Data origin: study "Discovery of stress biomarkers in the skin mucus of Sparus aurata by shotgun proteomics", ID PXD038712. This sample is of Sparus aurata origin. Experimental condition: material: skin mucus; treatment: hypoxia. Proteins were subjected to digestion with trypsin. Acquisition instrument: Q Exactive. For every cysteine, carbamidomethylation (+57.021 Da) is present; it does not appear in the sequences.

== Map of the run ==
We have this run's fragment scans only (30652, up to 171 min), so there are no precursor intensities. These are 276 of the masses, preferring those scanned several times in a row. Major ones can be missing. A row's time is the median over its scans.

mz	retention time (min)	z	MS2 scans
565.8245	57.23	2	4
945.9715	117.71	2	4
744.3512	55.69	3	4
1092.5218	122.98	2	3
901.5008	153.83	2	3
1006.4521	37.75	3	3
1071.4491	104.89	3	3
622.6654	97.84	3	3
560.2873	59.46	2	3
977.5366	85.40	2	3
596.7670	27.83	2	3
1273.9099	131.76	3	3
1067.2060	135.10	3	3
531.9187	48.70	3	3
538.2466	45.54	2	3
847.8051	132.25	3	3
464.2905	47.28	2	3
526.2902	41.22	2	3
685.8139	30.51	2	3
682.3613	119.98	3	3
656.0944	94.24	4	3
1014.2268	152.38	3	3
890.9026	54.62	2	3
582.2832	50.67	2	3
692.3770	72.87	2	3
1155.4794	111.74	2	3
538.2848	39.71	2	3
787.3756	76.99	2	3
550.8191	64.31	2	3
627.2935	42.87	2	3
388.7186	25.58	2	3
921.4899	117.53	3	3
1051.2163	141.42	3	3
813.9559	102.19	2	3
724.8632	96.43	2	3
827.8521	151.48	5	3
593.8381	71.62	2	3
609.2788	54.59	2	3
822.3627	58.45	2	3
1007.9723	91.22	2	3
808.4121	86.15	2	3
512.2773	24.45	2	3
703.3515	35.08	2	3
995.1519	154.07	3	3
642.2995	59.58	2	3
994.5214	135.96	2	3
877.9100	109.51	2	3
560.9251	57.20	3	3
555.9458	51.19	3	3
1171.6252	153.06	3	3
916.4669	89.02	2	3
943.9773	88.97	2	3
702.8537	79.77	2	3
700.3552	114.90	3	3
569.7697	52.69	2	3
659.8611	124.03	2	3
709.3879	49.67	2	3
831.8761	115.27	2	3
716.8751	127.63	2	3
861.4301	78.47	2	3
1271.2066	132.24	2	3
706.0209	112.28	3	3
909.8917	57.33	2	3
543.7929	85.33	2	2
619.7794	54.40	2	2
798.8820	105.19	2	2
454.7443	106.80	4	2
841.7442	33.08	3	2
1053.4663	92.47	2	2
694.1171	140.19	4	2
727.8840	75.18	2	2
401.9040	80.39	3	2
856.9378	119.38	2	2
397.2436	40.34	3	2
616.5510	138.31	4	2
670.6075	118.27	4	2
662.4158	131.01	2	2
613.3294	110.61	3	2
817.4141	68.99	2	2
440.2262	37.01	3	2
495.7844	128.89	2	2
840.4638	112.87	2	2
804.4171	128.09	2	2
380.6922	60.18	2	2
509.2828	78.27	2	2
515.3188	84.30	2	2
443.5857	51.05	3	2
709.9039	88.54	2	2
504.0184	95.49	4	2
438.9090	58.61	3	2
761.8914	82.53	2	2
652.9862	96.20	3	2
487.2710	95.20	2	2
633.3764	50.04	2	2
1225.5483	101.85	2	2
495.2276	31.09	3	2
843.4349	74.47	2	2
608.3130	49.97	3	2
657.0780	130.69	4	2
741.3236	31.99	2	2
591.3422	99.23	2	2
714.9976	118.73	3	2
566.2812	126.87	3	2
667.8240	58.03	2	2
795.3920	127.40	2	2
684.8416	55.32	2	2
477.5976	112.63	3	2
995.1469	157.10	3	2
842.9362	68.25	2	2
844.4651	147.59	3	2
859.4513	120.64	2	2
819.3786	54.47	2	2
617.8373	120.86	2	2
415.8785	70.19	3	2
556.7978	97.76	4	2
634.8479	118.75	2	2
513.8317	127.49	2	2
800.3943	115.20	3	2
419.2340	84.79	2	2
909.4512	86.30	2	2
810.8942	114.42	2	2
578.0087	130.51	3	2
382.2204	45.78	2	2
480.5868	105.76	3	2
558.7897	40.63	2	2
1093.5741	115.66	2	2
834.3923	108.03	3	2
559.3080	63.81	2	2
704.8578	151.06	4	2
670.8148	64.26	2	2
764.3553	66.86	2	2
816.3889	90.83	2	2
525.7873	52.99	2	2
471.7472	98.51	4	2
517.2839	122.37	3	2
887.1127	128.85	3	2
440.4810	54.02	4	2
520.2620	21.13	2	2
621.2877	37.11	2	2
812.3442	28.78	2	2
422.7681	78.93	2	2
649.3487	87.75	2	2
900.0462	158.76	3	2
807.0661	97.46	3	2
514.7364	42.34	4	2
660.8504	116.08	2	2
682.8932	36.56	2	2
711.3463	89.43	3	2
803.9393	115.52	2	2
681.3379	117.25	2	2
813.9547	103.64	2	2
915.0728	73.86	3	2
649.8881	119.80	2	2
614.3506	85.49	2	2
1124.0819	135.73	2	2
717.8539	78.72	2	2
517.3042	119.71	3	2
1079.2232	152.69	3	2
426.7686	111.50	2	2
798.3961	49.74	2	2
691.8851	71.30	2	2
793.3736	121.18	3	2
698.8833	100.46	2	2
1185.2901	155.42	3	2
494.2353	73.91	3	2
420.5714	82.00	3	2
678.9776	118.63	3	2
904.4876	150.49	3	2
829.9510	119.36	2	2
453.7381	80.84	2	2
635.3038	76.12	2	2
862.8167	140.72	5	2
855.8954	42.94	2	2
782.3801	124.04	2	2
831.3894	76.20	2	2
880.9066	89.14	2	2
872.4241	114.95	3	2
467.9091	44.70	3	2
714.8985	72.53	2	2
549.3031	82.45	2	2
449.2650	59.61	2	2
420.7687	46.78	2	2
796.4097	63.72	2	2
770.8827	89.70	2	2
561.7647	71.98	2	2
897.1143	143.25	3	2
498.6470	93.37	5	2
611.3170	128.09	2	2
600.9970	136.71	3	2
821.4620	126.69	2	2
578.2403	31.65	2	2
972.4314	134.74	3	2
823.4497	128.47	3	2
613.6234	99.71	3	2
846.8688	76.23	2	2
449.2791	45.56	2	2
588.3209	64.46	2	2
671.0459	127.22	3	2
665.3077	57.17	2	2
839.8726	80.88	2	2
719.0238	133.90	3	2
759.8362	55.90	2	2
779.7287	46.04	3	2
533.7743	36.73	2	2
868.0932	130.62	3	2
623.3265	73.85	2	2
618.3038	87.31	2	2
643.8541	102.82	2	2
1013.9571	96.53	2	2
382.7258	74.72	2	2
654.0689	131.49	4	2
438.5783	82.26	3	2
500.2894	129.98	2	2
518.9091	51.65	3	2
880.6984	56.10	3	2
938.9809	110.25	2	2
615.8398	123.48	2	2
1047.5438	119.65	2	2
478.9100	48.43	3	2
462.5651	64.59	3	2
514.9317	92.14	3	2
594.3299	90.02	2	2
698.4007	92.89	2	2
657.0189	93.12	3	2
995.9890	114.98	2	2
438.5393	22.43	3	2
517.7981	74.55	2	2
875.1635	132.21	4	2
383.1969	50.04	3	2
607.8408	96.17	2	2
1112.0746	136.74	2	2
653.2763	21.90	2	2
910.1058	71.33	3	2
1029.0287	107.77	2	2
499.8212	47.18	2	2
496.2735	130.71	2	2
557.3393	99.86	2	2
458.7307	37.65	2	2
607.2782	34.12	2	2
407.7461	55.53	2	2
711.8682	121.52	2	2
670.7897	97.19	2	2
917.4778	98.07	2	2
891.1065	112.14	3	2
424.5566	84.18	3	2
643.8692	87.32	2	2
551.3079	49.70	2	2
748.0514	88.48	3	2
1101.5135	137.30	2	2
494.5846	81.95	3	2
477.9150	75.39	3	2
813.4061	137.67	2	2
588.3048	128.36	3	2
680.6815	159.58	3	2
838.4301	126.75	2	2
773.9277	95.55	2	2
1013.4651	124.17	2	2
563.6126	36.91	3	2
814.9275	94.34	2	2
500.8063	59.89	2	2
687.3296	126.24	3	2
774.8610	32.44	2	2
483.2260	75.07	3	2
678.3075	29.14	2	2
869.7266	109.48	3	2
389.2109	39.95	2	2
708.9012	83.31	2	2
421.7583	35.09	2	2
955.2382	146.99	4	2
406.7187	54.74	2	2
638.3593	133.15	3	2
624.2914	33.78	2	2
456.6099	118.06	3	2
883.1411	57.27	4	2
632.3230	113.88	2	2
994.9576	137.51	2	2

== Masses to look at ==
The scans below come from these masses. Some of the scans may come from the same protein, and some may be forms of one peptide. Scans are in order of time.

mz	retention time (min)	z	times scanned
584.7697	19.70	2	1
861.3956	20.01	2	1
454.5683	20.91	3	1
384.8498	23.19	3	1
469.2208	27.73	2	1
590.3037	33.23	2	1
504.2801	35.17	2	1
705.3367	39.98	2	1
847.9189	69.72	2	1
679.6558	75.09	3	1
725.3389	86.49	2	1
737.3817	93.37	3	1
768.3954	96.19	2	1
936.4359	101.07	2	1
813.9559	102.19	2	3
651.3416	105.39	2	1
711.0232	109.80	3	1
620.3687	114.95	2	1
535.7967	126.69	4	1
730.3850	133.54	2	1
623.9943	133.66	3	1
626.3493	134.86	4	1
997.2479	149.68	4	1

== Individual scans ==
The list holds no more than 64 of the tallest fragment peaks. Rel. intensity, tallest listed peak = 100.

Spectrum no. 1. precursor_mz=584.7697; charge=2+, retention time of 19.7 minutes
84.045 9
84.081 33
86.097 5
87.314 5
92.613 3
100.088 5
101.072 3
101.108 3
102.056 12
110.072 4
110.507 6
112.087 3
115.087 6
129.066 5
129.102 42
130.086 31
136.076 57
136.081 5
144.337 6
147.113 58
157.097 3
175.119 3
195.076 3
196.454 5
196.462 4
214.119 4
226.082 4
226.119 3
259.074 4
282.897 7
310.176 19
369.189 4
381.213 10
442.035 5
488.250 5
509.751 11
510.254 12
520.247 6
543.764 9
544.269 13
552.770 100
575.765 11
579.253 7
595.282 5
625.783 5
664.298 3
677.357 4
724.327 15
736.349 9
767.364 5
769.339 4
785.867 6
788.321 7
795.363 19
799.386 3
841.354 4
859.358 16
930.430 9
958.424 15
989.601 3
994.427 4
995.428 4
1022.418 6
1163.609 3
Candidate sequences:
1. EM[+15.9949]RPEEAYK	0.99
Protein: Periplakin (PPL, A0A671V0I1)
Peaks accounted for: 552.770 parent-CH4SO++ | 147.113 y1+ | 136.076 Imm-Y | 129.102 y1-H2O+ | 84.081 Imm-K-NH3 | 130.086 y1-NH3+ | 795.363 b7-CH4SO+ | 310.176 y2+ | 859.358 b7+ | 958.424 b8-CH4SO+ | 724.327 b6-CH4SO+ | 102.056 a1+ | 510.254 y4+ | 575.765 parent-H2O++ | 381.213 y3+ | 736.349 y6+ | 84.045 Imm-E-H2O | 788.321 b6+ | 1022.418 b8+ | 520.247 y8++ | 488.250 y8-CH4SO++ | 595.282 b5-CH4SO+ | 995.428 a8+ iso1 | 994.427 a8+ | 369.189 b3-CH4SO+ | 841.354 b7-H2O+ | 259.074 b2-H2O+ | 112.087 Imm-R-NH3 | 101.108 Imm-K

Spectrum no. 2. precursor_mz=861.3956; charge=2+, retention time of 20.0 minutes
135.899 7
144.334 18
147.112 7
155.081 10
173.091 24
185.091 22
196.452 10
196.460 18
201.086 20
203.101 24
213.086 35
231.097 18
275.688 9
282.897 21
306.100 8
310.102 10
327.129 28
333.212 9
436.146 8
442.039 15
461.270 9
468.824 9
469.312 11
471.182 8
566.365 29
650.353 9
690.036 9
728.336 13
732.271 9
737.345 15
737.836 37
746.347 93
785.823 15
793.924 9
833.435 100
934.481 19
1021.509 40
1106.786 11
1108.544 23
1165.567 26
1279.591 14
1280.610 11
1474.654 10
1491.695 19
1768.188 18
Candidate sequences:
1. TEPDNGSSTPSSTGASVK	0.99
Protein: E3 ubiquitin protein ligase (RNF20, A0A671WVH7)
Peaks accounted for: 833.435 y9+ | 746.347 y16++ | 1021.509 y11+ | 737.836 y16-NH3++ | 213.086 b2-H2O+ | 327.129 int. PDN | 1165.567 y13+ | 203.101 a2+ | 1108.544 y12+ | 185.091 int. PS | 1491.695 y16+ | 934.481 y10+ | 231.097 b2+ | 737.345 y16-H2O++ | 1474.654 y16-NH3+ | 461.270 y5+ | 333.212 y3+ | 471.182 int. PDNGS | 147.112 y1+

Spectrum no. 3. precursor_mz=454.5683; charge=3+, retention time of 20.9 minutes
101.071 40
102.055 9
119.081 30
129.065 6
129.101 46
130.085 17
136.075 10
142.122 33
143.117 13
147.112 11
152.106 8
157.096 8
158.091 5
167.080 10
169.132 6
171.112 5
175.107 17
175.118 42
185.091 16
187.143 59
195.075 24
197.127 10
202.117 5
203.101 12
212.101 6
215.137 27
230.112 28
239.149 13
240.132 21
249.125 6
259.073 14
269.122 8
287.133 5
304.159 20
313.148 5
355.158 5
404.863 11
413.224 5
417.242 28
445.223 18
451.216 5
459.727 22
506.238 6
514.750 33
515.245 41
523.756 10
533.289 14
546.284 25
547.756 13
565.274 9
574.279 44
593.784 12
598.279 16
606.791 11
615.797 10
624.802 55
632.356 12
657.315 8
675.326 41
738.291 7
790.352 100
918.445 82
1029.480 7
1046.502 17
Candidate sequences:
1. ITTQKDEEIER	0.99
Protein: Periplakin (PPL, A0A671V0I1)
Peaks accounted for: 790.352 y6+ | 918.445 y7+ | 187.143 a2+ | 624.802 y10++ | 574.279 y9++ | 175.118 y1+ | 515.245 y8-NH3++ | 675.326 y5+ | 101.071 Imm-Q | 514.750 y8-H2O++ | 230.112 int. TQ | 417.242 y3+ | 215.137 b2+ | 546.284 y4+ | 459.727 y7++ | 304.159 y2+ | 175.107 int. TT-CO | 1046.502 y8+ | 185.091 int. TT-H2O | 203.101 int. TT | 615.797 y10-H2O++ | 197.127 b2-H2O+ | 523.756 y8++ | 565.274 y9-H2O++ | 102.055 Imm-E | 657.315 y5-H2O+ | 1029.480 y8-NH3+ | 212.101 int. TQ-H2O | 202.117 int. TQ-CO | 158.091 y1-NH3+ | 287.133 y2-NH3+ | 451.216 y7-NH3++

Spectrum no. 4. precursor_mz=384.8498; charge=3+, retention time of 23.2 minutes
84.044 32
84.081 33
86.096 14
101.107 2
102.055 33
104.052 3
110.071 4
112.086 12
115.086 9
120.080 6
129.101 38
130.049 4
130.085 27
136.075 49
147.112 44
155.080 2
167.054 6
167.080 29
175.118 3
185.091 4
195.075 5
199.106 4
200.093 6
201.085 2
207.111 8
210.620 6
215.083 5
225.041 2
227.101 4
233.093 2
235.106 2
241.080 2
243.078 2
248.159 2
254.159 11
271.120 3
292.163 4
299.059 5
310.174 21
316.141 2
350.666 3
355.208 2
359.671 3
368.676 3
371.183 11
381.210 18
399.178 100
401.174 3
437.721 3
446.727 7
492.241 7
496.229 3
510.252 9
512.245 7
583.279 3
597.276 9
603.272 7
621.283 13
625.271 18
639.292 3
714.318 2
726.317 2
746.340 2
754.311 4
Against scan 1, the neutral mass is about 16.00 Da lighter. Shared peaks include that scan's y1+, y2+, y3+ and y4+. Moved by the same mass, divided by the ion's charge: scan 1's y8++ to 512.245.
Candidate sequences:
1. EMRPEEAYK	0.99
Protein: Periplakin (PPL, A0A671V0I1)
Peaks accounted for: 399.178 b3-H2O+ | 136.075 Imm-Y | 147.112 y1+ | 129.101 y1-H2O+ | 102.055 a1+ | 84.081 Imm-K-NH3 | 84.044 Imm-E-H2O | 130.085 y1-NH3+ | 310.174 y2+ | 625.271 b5-H2O+ | 381.210 y3+ | 621.283 y5-H2O+ | 112.086 Imm-R-NH3 | 254.159 int. RP | 510.252 y4+ | 207.111 int. AY-CO | 446.727 y7++ | 492.241 y4-H2O+ | 512.245 y8++ | 200.093 b3-H2O++ | 227.101 int. PE | 199.106 int. PE-CO | 754.311 b6-H2O+ | 292.163 y2-H2O+ | 496.229 b4-H2O+ | 359.671 y6-H2O++ | 368.676 y6++ | 639.292 y5+ | 437.721 y7-H2O++ | 104.052 Imm-M | 101.107 Imm-K | 201.085 int. EA | 243.078 b2-H2O+ | 235.106 int. AY | 233.093 a2+

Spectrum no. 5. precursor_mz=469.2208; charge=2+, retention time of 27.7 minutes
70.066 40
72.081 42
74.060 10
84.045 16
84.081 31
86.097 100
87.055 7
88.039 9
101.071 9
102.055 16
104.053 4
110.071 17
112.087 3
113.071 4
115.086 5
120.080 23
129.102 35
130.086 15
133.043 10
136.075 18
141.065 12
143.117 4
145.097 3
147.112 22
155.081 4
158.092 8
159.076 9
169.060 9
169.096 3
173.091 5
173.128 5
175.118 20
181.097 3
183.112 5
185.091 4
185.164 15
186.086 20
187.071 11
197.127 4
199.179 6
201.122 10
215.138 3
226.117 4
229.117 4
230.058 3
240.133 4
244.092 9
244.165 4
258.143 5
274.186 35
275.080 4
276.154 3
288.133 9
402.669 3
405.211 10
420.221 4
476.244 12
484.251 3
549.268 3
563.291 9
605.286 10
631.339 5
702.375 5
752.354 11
Candidate sequences:
1. ANFESDVR	0.99
Protein: Protein transport protein Sec31A (SEC31A, A0A671WPR0)
Peaks accounted for: 72.081 Imm-V | 274.186 y2+ | 120.080 Imm-F | 175.118 y1+ | 186.086 b2+ | 102.055 Imm-E | 84.045 Imm-E-H2O | 476.244 y4+ | 752.354 y6+ | 605.286 y5+ | 169.060 b2-NH3+ | 88.039 Imm-D | 158.092 a2+ | 87.055 Imm-N | 112.087 Imm-R-NH3

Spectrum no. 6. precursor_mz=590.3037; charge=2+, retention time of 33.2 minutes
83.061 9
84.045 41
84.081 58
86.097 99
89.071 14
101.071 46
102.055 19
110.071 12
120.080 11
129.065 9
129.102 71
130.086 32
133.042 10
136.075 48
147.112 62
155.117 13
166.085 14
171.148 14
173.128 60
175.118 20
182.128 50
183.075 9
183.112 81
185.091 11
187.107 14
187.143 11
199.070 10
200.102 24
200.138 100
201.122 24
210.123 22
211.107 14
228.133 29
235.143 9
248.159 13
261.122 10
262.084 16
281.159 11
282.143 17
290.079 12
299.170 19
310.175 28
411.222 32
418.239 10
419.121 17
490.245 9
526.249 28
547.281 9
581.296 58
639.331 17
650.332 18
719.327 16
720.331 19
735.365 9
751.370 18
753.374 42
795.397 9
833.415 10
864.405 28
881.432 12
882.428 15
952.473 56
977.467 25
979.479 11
Candidate sequences:
1. QVAQNLDTYK	0.99
Protein: L-glutamate gamma-semialdehyde dehydrogenase (ALDH4A1, A0A671VPN3)
Peaks accounted for: 200.138 a2+ | 86.097 Imm-L/I | 129.102 y1-H2O+ | 147.112 y1+ | 84.081 Imm-K-NH3 | 581.296 parent-H2O++ | 952.473 y8+ | 136.075 Imm-Y | 101.071 a1+ | 753.374 y6+ | 84.045 Imm-Q-NH3 | 411.222 y3+ | 130.086 y1-NH3+ | 228.133 b2+ | 526.249 y4+ | 864.405 y7-NH3+ | 310.175 y2+ | 200.102 int. AQ | 210.123 b2-H2O+ | 299.170 b3+ | 751.370 b7-H2O+ | 639.331 y5+ | 282.143 b3-NH3+ | 211.107 b2-NH3+ | 881.432 y7+ | 281.159 b3-H2O+ | 735.365 y6-H2O+

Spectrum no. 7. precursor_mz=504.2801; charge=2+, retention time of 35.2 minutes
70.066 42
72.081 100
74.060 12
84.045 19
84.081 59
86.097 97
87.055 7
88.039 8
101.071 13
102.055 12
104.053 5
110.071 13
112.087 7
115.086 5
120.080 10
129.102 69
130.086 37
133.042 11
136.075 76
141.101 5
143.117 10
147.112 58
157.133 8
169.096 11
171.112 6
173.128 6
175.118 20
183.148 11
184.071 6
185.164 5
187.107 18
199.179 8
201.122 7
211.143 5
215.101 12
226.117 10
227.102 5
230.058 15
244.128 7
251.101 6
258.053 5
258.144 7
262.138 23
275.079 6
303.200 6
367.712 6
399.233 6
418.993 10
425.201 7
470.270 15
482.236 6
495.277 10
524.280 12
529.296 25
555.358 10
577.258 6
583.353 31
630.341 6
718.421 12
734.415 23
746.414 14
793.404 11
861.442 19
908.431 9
Candidate sequences:
1. RLEALYDK	0.99
Protein: Protein transport protein Sec31A (SEC31A, A0A671WPR0)
Peaks accounted for: 86.097 Imm-L/I | 136.075 Imm-Y | 129.102 y1-H2O+ | 84.081 Imm-K-NH3 | 147.112 y1+ | 130.086 y1-NH3+ | 583.353 b5+ | 262.138 y2+ | 84.045 Imm-E-H2O | 861.442 b7+ | 470.270 b4+ | 746.414 b6+ | 102.055 Imm-E | 718.421 a6+ | 555.358 a5+ | 495.277 parent-H2O++ | 88.039 Imm-D | 112.087 Imm-R-NH3 | 425.201 y3+ | 244.128 y2-H2O+ | 399.233 b3+

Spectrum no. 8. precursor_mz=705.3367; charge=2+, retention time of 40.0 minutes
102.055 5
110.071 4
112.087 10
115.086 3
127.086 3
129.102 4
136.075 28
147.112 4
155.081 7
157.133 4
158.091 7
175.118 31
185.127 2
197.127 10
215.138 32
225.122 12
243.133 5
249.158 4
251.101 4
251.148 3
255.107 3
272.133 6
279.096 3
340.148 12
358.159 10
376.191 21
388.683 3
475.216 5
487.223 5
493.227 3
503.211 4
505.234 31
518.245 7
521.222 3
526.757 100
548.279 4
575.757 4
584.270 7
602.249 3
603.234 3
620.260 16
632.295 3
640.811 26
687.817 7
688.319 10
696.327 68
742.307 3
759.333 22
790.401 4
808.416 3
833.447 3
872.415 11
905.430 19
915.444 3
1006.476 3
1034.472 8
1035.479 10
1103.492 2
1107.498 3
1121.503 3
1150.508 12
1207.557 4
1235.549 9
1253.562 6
Candidate sequences:
1. ELDYIRDESNR	0.99
Protein: Periplakin (PPL, A0A671V0I1)
Peaks accounted for: 526.757 y8++ | 696.327 parent-H2O++ | 215.138 a2+ | 505.234 y4+ | 175.118 y1+ | 136.075 Imm-Y | 640.811 y10++ | 759.333 y6-NH3+ | 376.191 y3+ | 905.430 b7+ | 620.260 y5+ | 340.148 b3-H2O+ | 1150.508 y9-NH3+ | 225.122 b2-H2O+ | 872.415 y7-NH3+ | 1035.479 y8-NH3+ | 358.159 b3+ | 112.087 Imm-R-NH3 | 1235.549 b10+ | 1034.472 b8+ | 584.270 y9++ | 518.245 y8-NH3++ | 158.091 y1-NH3+ | 272.133 y2-NH3+ | 102.055 a1+ | 243.133 b2+ | 487.223 y4-H2O+ | 575.757 y9-NH3++ | 503.211 b4-H2O+ | 1207.557 a10+ | 790.401 b6+ | 548.279 int. DYIR | 251.101 int. DY-CO | 279.096 int. DY | 493.227 a4+ | 388.683 y6++ | 603.234 y5-NH3+ | 632.295 y10-NH3++ | 1006.476 a8+ | 602.249 y5-H2O+ | 1121.503 b9+ | 521.222 b4+ | 1103.492 b9-H2O+

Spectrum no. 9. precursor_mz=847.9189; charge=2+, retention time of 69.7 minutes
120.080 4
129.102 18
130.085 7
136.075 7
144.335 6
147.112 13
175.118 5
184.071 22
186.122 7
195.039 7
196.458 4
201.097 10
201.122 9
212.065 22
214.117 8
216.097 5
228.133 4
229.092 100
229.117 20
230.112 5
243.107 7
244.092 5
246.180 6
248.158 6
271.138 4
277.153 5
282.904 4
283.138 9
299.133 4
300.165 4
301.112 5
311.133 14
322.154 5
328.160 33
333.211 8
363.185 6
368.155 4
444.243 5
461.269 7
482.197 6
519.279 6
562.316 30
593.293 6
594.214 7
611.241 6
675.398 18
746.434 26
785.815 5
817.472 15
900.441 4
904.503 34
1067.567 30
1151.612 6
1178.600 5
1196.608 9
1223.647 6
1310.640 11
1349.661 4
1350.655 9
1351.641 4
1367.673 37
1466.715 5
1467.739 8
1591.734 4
Candidate sequences:
1. NNVGNEYSAALTQSVK	0.99
Protein: HLA class II histocompatibility antigen, DRB1-4 beta chain-like (LOC115577687, A0A671TU64)
Peaks accounted for: 229.092 b2+ | 1367.673 y13+ | 904.503 y9+ | 328.160 b3+ | 1067.567 y10+ | 562.316 y5+ | 746.434 y7+ | 212.065 b2-NH3+ | 129.102 y1-H2O+ | 675.398 y6+ | 817.472 y8+ | 311.133 b3-NH3+ | 147.112 y1+ | 1310.640 y12+ | 201.097 a2+ | 1196.608 y11+ | 1350.655 y13-NH3+ | 214.117 int. NV | 333.211 y3+ | 186.122 int. NV-CO | 461.269 y4+ | 130.085 y1-NH3+ | 136.075 Imm-Y | 482.197 b5-NH3+ | 611.241 b6-NH3+ | 246.180 y2+ | 230.112 int. TQ | 1178.600 y11-H2O+ | 444.243 y4-NH3+ | 301.112 int. GNE | 244.092 int. NE | 216.097 int. QS | 1349.661 y13-H2O+ | 368.155 b4-NH3+ | 300.165 a3+ | 271.138 int. NVG

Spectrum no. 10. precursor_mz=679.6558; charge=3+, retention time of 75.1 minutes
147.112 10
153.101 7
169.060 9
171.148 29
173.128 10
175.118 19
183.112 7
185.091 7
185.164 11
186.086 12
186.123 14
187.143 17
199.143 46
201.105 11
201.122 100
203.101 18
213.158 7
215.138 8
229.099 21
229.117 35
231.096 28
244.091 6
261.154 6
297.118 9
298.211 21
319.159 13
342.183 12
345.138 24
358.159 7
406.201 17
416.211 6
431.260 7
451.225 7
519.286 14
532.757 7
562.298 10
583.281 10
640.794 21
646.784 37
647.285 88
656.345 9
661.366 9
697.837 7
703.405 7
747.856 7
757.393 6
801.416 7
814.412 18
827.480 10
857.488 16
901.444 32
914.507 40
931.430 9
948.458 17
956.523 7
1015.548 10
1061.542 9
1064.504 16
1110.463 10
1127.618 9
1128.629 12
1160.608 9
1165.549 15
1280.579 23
Candidate sequences:
1. DLEGQTIDTYSGTHLGSSR	0.99
Protein: Conserved oligomeric Golgi complex subunit 1 (COG1, A0A671UI04)
Peaks accounted for: 201.122 a2+ | 229.117 b2+ | 901.444 y9+ | 640.794 y12++ | 175.118 y1+ | 814.412 y8+ | 406.201 y4+ | 1064.504 y10+ | 1165.549 y11+ | 519.286 y5+ | 583.281 y11++ | 656.345 y6+ | 747.856 y14++ | 358.159 b3+ | 451.225 y9++ | 532.757 y10++ | 757.393 y7+

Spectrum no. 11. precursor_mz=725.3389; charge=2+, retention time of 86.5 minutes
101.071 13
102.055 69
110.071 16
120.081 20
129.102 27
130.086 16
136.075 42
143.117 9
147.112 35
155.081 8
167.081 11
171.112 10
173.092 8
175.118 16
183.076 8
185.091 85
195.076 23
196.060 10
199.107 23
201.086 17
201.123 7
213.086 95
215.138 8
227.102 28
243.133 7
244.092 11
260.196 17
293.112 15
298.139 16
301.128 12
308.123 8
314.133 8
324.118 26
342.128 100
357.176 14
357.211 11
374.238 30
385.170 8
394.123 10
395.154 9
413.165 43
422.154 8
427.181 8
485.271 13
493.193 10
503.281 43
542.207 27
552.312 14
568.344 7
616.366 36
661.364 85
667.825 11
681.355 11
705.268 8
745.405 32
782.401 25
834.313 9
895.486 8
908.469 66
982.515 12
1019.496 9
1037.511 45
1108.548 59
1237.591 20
Candidate sequences:
1. DPEAEYEIENLK	0.99
Protein: Periplakin (PPL, A0A671V0I1)
Peaks accounted for: 342.128 b3+ | 213.086 b2+ | 185.091 a2+ | 102.055 Imm-E | 908.469 y7+ | 1108.548 y9+ | 1037.511 y8+ | 503.281 y4+ | 413.165 b4+ | 136.075 Imm-Y | 616.366 y5+ | 147.112 y1+ | 745.405 y6+ | 374.238 y3+ | 227.102 int. PE | 129.102 y1-H2O+ | 542.207 b5+ | 324.118 b3-H2O+ | 199.107 int. PE-CO | 195.076 b2-H2O+ | 1237.591 y10+ | 201.086 int. EA | 260.196 y2+ | 298.139 int. PEA | 130.086 y1-NH3+ | 293.112 int. EY | 357.176 int. IEN | 485.271 y4-H2O+ | 667.825 y11++ | 357.211 y3-NH3+ | 244.092 int. EN | 493.193 int. EAEY | 834.313 b7+ | 1019.496 y8-H2O+ | 395.154 b4-H2O+ | 314.133 a3+ | 385.170 a4+ | 173.092 int. EA-CO | 705.268 b6+ | 422.154 int. EYE | 215.138 int. EI-CO | 427.181 int. PEAE | 183.076 int. EA-H2O | 243.133 int. EI
Likely interfering peptide: YHSSQSGDETTSLTEYLTR, charge 3, m/z 725.67; its peaks: 175.118 y1+ | 301.128 b2+ | 552.312 y4+ | 681.355 y5+ | 782.401 y6+ | 895.486 y7+ | 982.515 y8+

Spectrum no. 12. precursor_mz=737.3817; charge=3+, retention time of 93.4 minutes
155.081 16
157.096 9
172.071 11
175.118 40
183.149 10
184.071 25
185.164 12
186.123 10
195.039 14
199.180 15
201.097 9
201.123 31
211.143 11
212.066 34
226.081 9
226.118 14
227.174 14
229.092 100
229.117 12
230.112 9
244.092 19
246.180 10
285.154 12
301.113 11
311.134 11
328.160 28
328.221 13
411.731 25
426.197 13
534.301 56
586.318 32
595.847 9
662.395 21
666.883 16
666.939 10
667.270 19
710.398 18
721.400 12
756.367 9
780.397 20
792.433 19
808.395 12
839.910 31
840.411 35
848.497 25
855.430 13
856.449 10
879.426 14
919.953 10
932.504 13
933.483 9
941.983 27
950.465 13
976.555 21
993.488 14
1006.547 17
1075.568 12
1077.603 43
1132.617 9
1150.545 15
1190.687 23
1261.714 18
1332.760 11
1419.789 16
Against scan 9, the neutral mass is about 515.30 Da heavier. Recurring here: that scan's b2+ and b3+. Shifted by that mass: scan 9's y3+ to 848.497 (y7+ here), y4+ to 976.555 (y8+ here), y5+ to 1077.603 (y9+ here), y6+ to 1190.687 (y10+ here), y7+ to 1261.714 (y11+ here).
Candidate sequences:
1. NNVGNEYSAALTQSVKPYVR	0.99
Protein: HLA class II histocompatibility antigen, DRB1-4 beta chain-like (LOC115577687, A0A671TU64)
Peaks accounted for: 229.092 b2+ | 534.301 y4+ | 1077.603 y9+ | 175.118 y1+ | 212.066 b2-NH3+ | 328.160 b3+ | 941.983 y17++ | 848.497 y7+ | 1190.687 y10+ | 662.395 y5+ | 976.555 y8+ | 244.092 int. NE | 1261.714 y11+ | 710.398 y13++ | 1419.789 y13+ | 666.883 y12++ | 311.134 b3-NH3+ | 172.071 int. GN | 301.113 int. GNE | 1332.760 y12+ | 856.449 y15++ | 595.847 y10++ | 226.081 int. NE-H2O | 201.097 a2+ | 157.096 int. VG | 230.112 int. TQ

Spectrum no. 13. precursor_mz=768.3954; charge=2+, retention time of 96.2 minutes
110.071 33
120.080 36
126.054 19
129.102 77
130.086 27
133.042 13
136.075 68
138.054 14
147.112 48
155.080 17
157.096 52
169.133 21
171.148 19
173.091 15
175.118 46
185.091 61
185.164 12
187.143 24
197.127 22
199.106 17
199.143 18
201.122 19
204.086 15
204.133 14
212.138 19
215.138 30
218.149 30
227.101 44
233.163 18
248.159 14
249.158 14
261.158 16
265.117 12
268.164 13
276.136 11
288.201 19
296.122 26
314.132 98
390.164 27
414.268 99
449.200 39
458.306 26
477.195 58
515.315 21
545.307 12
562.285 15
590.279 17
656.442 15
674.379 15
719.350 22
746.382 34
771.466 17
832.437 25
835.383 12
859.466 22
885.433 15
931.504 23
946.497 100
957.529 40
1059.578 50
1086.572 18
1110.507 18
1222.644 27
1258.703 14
Candidate sequences:
1. SPEYISLSNMPVAK	0.99
Protein: Aminopeptidase (erap2, A0A671VS60)
Peaks accounted for: 946.497 y9+ | 414.268 y4+ | 314.132 b3+ | 129.102 y1-H2O+ | 136.075 Imm-Y | 185.091 b2+ | 477.195 b4+ | 157.096 a2+ | 1059.578 y10+ | 147.112 y1+ | 227.101 int. PE | 449.200 a4+ | 746.382 y7+ | 218.149 y2+ | 390.164 int. PEY | 130.086 y1-NH3+ | 1222.644 y11+ | 296.122 b3-H2O+ | 859.466 y8+ | 197.127 int. PV | 169.133 int. PV-CO | 201.122 y2-NH3+ | 199.106 int. PE-CO | 590.279 b5+ | 562.285 a5+ | 268.164 int. PVA | 545.307 y5+

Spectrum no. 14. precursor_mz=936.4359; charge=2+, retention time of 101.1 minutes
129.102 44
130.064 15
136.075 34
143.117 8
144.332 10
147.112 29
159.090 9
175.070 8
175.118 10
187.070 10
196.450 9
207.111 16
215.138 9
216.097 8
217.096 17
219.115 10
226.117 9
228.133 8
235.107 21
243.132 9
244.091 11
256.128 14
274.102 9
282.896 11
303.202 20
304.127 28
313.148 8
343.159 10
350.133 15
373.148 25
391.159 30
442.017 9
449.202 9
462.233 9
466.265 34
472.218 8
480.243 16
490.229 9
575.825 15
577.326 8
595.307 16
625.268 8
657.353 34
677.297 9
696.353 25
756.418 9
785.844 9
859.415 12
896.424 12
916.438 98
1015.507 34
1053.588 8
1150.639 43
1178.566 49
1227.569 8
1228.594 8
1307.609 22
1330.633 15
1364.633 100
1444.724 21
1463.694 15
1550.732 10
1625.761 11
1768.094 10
Candidate sequences:
1. FSSSVGEYVGYTEYGVK	0.99
Protein: HLA class II histocompatibility antigen, DRB1-4 beta chain-like (LOC115577687, A0A671TU64)
Peaks accounted for: 1364.633 y12+ | 916.438 y8+ | 1178.566 y10+ | 129.102 y1-H2O+ | 1015.507 y9+ | 466.265 y4+ | 136.075 Imm-Y | 391.159 b4-H2O+ | 147.112 y1+ | 304.127 b3-H2O+ | 696.353 y6+ | 1307.609 y11+ | 235.107 b2+ | 303.202 y3+ | 217.096 b2-H2O+ | 595.307 y5+ | 207.111 a2+ | 1463.694 y13+ | 350.133 int. GEY | 859.415 y7+ | 1550.732 y14+ | 187.070 int. GE | 490.229 b5-H2O+ | 449.202 int. VGEY | 175.070 int. SS

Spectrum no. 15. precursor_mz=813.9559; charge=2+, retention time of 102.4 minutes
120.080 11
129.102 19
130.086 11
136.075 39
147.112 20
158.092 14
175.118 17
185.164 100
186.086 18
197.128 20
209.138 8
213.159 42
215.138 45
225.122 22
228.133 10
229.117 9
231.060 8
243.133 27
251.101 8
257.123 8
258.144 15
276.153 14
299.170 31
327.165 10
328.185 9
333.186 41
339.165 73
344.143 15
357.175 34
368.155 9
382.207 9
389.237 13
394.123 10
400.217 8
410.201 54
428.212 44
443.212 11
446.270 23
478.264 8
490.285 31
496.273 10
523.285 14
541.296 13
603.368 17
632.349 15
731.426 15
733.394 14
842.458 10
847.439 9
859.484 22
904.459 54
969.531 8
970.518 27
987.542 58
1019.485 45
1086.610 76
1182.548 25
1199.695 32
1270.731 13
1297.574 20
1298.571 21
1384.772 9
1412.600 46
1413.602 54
Candidate sequences:
1. ELNALVQQQLTLEK	0.99
Protein: Periplakin (PPL, A0A671V0I1)
Peaks accounted for: 185.164 int. LV-CO | 1086.610 y9+ | 339.165 b3-H2O+ | 987.542 y8+ | 410.201 b4-H2O+ | 215.138 a2+ | 428.212 b4+ | 213.159 int. LV | 357.175 b3+ | 1199.695 y10+ | 299.170 int. LNA | 490.285 y4+ | 243.133 b2+ | 970.518 y8-NH3+ | 859.484 y7+ | 225.122 b2-H2O+ | 147.112 y1+ | 129.102 y1-H2O+ | 186.086 int. NA | 603.368 y5+ | 258.144 y2-H2O+ | 731.426 y6+ | 158.092 int. NA-CO | 523.285 b5-H2O+ | 276.153 y2+ | 389.237 y3+ | 541.296 b5+ | 1270.731 y11+ | 130.086 y1-NH3+ | 842.458 y7-NH3+ | 228.133 int. LN | 1384.772 y12+ | 400.217 a4+ | 257.123 int. QQ | 969.531 y8-H2O+

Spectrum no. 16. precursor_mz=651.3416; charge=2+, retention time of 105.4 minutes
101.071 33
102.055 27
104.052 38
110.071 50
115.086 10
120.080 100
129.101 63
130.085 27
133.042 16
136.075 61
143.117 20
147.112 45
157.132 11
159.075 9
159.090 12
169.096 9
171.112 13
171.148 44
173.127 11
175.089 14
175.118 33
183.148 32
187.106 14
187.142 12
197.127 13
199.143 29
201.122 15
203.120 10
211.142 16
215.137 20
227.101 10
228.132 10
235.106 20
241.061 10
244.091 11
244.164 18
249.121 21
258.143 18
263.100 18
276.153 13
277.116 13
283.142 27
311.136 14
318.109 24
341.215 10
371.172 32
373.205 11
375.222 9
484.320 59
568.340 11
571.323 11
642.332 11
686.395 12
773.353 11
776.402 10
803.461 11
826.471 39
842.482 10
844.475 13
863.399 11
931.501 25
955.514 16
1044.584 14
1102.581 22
Candidate sequences:
1. CPLSLQDLVEK	0.99
Protein: Protein transport protein Sec31A (SEC31A, A0A671WPR0)
Peaks accounted for: 129.101 y1-H2O+ | 147.112 y1+ | 101.071 Imm-Q | 371.172 b3+ | 102.055 Imm-E | 130.085 y1-NH3+ | 931.501 y8+ | 258.143 y2-H2O+ | 133.042 a1+ | 1044.584 y9+ | 276.153 y2+ | 844.475 y7+ | 571.323 y10++ | 642.332 parent-H2O++ | 375.222 y3+

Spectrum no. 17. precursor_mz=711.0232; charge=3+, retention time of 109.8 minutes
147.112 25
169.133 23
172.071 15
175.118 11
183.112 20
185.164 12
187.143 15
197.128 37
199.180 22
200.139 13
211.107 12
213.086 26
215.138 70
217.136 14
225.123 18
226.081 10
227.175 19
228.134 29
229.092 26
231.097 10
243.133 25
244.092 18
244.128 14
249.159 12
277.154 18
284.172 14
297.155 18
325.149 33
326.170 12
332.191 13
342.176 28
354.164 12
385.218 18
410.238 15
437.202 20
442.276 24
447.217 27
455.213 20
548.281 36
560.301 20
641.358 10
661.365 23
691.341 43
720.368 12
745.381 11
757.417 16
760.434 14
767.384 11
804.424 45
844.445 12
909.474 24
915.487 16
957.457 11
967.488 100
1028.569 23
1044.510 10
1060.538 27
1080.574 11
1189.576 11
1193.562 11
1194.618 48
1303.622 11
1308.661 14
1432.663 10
Candidate sequences:
1. ELETLLENEGDQVIYTHK	0.99
Protein: DENN domain containing 4C (DENND4C, A0A671YX40)
Peaks accounted for: 215.138 a2+ | 548.281 y4+ | 1060.538 y9+ | 243.133 b2+ | 147.112 y1+ | 661.365 y5+ | 455.213 b4-H2O+ | 385.218 y3+ | 225.123 b2-H2O+ | 760.434 y6+ | 284.172 y2+ | 354.164 b3-H2O+ | 1189.576 y10+ | 1303.622 y11+ | 1432.663 y12+
Likely interfering peptide: INGGIYLMIDNAK, charge 2, m/z 711.38; its peaks: 228.134 b2+ | 332.191 y3+ | 342.176 b4+ | 447.217 y4+ | 560.301 y5+ | 691.341 y6+ | 804.424 y7+ | 967.488 y8+ | 1080.574 y9+ | 1194.618 y11+ | 1308.661 y12+

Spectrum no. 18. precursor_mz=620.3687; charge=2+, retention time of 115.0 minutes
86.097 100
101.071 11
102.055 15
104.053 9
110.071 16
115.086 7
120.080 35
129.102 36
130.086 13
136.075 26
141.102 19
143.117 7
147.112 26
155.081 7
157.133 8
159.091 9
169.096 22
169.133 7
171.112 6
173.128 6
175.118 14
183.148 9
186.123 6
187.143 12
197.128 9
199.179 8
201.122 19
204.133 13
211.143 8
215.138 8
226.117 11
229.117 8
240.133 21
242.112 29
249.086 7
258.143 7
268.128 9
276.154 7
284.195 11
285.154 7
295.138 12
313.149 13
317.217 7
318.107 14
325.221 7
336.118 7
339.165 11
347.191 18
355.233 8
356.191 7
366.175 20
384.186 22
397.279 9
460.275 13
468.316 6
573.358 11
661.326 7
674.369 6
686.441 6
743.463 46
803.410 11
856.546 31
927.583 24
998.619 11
Candidate sequences:
1. SGPAAIGILLAEK	0.99
Protein: Protein transport protein Sec31A (SEC31A, A0A671WPR0)
Peaks accounted for: 86.097 Imm-L/I | 743.463 y7+ | 129.102 y1-H2O+ | 856.546 y8+ | 242.112 b3+ | 147.112 y1+ | 927.583 y9+ | 169.096 int. PA | 384.186 b5+ | 240.133 int. PAA | 366.175 b5-H2O+ | 141.102 int. PA-CO | 347.191 y3+ | 102.055 Imm-E | 313.149 b4+ | 130.086 y1-NH3+ | 460.275 y4+ | 295.138 b4-H2O+ | 573.358 y5+ | 226.117 int. GPA | 998.619 y10+ | 284.195 int. IGI | 397.279 int. IGIL | 355.233 int. AIGI | 258.143 y2-H2O+ | 155.081 int. GP | 285.154 a4+ | 276.154 y2+ | 356.191 a5+ | 143.117 int. IG-CO | 171.112 int. IG | 686.441 y6+

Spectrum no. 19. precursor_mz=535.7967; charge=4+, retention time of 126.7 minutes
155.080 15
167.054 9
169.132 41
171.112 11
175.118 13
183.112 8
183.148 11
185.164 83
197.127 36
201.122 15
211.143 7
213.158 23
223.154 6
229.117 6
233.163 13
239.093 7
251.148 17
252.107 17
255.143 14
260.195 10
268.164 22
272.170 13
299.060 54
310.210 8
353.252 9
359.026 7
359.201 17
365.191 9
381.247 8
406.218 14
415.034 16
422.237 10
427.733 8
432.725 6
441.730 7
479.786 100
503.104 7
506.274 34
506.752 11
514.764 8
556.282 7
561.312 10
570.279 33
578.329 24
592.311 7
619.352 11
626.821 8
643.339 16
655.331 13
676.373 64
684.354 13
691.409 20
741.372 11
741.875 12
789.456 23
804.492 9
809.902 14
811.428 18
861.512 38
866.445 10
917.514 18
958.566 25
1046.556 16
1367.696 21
Candidate sequences:
1. VLPVLHNPSHEQIGIFSPR	0.99
Protein: Aminopeptidase (erap2, A0A671VS60)
Peaks accounted for: 185.164 a2+ | 676.373 y6+ | 506.274 y4+ | 789.456 y7+ | 213.158 b2+ | 1367.696 y12+ | 917.514 y8+ | 359.201 y3+ | 643.339 y17+++ | 1046.556 y9+ | 255.143 y2-NH3+ | 809.902 y14++ | 684.354 y12++ | 272.170 y2+ | 175.118 y1+ | 741.875 y13++ iso1 | 741.372 y13++ | 619.352 y5+ | 561.312 int. PVLHN | 866.445 y15++ | 365.191 int. LHN | 626.821 y11-H2O++ | 310.210 b3+ | 592.311 y10++

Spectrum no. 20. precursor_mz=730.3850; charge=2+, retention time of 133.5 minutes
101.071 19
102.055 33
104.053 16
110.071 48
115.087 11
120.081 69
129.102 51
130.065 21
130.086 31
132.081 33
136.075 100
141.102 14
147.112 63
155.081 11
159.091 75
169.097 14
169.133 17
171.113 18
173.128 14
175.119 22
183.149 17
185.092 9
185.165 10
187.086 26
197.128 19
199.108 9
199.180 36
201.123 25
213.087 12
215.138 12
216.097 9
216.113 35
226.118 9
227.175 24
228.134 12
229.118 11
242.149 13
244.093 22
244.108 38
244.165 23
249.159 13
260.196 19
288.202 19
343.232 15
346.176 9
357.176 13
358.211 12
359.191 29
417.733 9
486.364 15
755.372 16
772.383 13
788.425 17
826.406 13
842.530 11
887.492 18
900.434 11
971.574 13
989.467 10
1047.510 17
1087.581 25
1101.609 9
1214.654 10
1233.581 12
Candidate sequences:
1. LLWFQGQLDPDK	0.99
Protein: Translation machinery-associated protein 16 (TMA16, A0A671YRP1)
Peaks accounted for: 159.091 Imm-W | 120.081 Imm-F | 147.112 y1+ | 129.102 y1-H2O+ | 199.180 a2+ | 130.086 y1-NH3+ | 359.191 y3+ | 227.175 b2+ | 101.071 Imm-Q | 1047.510 y9+ | 772.383 y7+ | 357.176 int. QLD | 1233.581 y10+ | 900.434 y8+

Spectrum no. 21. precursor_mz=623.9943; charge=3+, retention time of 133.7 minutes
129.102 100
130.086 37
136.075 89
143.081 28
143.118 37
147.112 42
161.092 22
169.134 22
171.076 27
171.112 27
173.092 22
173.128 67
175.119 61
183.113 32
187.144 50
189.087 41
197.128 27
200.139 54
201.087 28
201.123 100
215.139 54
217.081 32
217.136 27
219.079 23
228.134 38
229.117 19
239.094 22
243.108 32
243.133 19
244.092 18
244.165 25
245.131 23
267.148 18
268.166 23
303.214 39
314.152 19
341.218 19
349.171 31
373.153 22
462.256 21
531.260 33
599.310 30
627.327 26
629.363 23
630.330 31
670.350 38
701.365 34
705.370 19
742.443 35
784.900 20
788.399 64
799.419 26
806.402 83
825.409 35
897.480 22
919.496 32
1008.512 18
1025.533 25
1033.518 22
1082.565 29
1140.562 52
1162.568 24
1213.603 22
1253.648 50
Candidate sequences:
1. ISMATILDQNLAHLSDK	0.99
Protein: Aminopeptidase (erap2, A0A671VS60)
Peaks accounted for: 201.123 b2+ | 129.102 y1-H2O+ | 173.128 a2+ | 1140.562 y10+ | 1253.648 y11+ | 147.112 y1+ | 670.350 y6+ | 130.086 y1-NH3+ | 183.113 b2-H2O+ | 349.171 y3+ | 599.310 y5+ | 627.327 y11++ | 1025.533 y9+ | 897.480 y8+ | 462.256 y4+ | 314.152 b3-H2O+ | 1008.512 y9-NH3+

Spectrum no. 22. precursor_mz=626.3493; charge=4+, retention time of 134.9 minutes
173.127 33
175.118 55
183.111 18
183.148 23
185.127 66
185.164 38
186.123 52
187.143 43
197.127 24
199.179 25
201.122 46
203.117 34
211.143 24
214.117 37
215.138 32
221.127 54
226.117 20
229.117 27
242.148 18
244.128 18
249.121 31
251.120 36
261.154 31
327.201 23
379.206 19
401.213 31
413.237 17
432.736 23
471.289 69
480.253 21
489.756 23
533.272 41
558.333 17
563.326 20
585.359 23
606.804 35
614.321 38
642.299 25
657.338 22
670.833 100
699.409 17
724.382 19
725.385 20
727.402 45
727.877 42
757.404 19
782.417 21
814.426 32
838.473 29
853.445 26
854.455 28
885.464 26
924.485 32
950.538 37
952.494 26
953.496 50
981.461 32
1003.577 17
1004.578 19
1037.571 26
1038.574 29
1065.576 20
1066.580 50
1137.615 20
Candidate sequences:
1. DRTQLIHNSFQLVTAGHLPLNK	0.90
Protein: Aminopeptidase (erap2, A0A671VS60)
Peaks accounted for: 670.833 b11++ | 471.289 y4+ | 727.402 b6+ | 533.272 b9++ | 614.321 b5+ | 950.538 y9+ | 251.120 b4++ | 606.804 b10++ | 261.154 y2+ | 489.756 b8++ | 432.736 b7++ | 1065.576 y19++ | 379.206 int. AGHL | 244.128 y2-NH3+ | 699.409 a6+

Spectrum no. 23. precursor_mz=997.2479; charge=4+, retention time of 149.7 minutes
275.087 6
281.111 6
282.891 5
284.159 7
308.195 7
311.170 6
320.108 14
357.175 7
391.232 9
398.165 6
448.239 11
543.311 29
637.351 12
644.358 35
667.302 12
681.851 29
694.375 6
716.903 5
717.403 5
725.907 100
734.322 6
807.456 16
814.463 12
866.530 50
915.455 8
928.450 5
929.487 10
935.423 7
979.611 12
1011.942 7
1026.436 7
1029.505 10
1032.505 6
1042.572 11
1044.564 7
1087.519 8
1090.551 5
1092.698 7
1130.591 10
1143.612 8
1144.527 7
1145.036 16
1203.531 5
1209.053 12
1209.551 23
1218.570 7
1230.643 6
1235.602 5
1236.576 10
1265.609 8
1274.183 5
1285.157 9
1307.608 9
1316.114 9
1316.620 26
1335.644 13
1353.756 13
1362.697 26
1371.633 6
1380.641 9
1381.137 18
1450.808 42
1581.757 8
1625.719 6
Candidate sequences:
1. GMMLEDLENALAEHAPAGGDLASELPPLTIDGIPVSVDK	0.90
Protein: Nuclear respiratory factor 1 (NRF1, A0A671YYG3)
Peaks accounted for: 725.907 y14++ | 1450.808 y14+ | 644.358 y6+ | 320.108 b3+ | 1353.756 y13+ | 814.463 y8+ | 637.351 int. PPLTID | 1042.572 y10+ | 448.239 y4+ | 929.487 y9+ | 1143.612 y11+ | 1011.942 b20++ | 357.175 int. LEN | 284.159 int. PVS | 308.195 int. LPP | 1625.719 b15+ | 398.165 int. PAGGD | 1203.531 b24-NH3++ | 717.403 y14-H2O++ iso1 | 716.903 y14-H2O++

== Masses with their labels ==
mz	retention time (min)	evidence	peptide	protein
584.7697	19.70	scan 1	EM[+15.9949]RPEEAYK	PPL
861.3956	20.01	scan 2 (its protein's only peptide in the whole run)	TEPDNGSSTPSSTGASVK	RNF20 (rests on one peptide)
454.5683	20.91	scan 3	ITTQKDEEIER	PPL
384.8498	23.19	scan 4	EMRPEEAYK	PPL
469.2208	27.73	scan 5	ANFESDVR	SEC31A
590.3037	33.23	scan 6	QVAQNLDTYK	ALDH4A1
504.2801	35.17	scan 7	RLEALYDK	SEC31A
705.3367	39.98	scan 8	ELDYIRDESNR	PPL
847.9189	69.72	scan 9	NNVGNEYSAALTQSVK	HLA class II histocompatibility antigen, DRB1-4 beta chain-like (A0A671TU64)
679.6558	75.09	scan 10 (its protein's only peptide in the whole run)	DLEGQTIDTYSGTHLGSSR	COG1 (rests on one peptide)
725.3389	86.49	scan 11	DPEAEYEIENLK	PPL
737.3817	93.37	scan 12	NNVGNEYSAALTQSVKPYVR	HLA class II histocompatibility antigen, DRB1-4 beta chain-like (A0A671TU64)
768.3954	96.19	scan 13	SPEYISLSNMPVAK	erap2
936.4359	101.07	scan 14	FSSSVGEYVGYTEYGVK	HLA class II histocompatibility antigen, DRB1-4 beta chain-like (A0A671TU64)
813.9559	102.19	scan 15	ELNALVQQQLTLEK	PPL
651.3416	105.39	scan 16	CPLSLQDLVEK	SEC31A
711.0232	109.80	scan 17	ELETLLENEGDQVIYTHK	DENND4C
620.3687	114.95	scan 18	SGPAAIGILLAEK	SEC31A
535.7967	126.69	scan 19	VLPVLHNPSHEQIGIFSPR	erap2
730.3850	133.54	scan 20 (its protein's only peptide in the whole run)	LLWFQGQLDPDK	TMA16 (rests on one peptide)
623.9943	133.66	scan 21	ISMATILDQNLAHLSDK	erap2
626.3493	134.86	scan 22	DRTQLIHNSFQLVTAGHLPLNK	erap2
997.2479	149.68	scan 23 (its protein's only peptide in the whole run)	GMMLEDLENALAEHAPAGGDLASELPPLTIDGIPVSVDK	NRF1 (rests on one peptide)

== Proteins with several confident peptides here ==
- Scans 1, 3, 4, 8, 11 and 15: 5 peptides of Periplakin (PPL, A0A671V0I1). These scans cover residues 1480-1493, 1511-1522, 1559-1569, 1627-1637 and 1670-1678 of its 1758 residues.
- Scans 5, 7, 16 and 18: 4 peptides of Protein transport protein Sec31A (SEC31A, A0A671WPR0). These scans cover residues 474-481, 907-917, 931-943 and 1392-1399 of its 1463 residues.
- Scans 9, 12 and 14: 3 peptides of HLA class II histocompatibility antigen, DRB1-4 beta chain-like (LOC115577687, A0A671TU64). These scans cover residues 55-71 and 96-115 of its 378 residues.
- Scans 13, 19, 21 and 22: 4 peptides of Aminopeptidase (erap2, A0A671VS60). These scans cover residues 103-138, 211-224 and 642-663 of its 945 residues.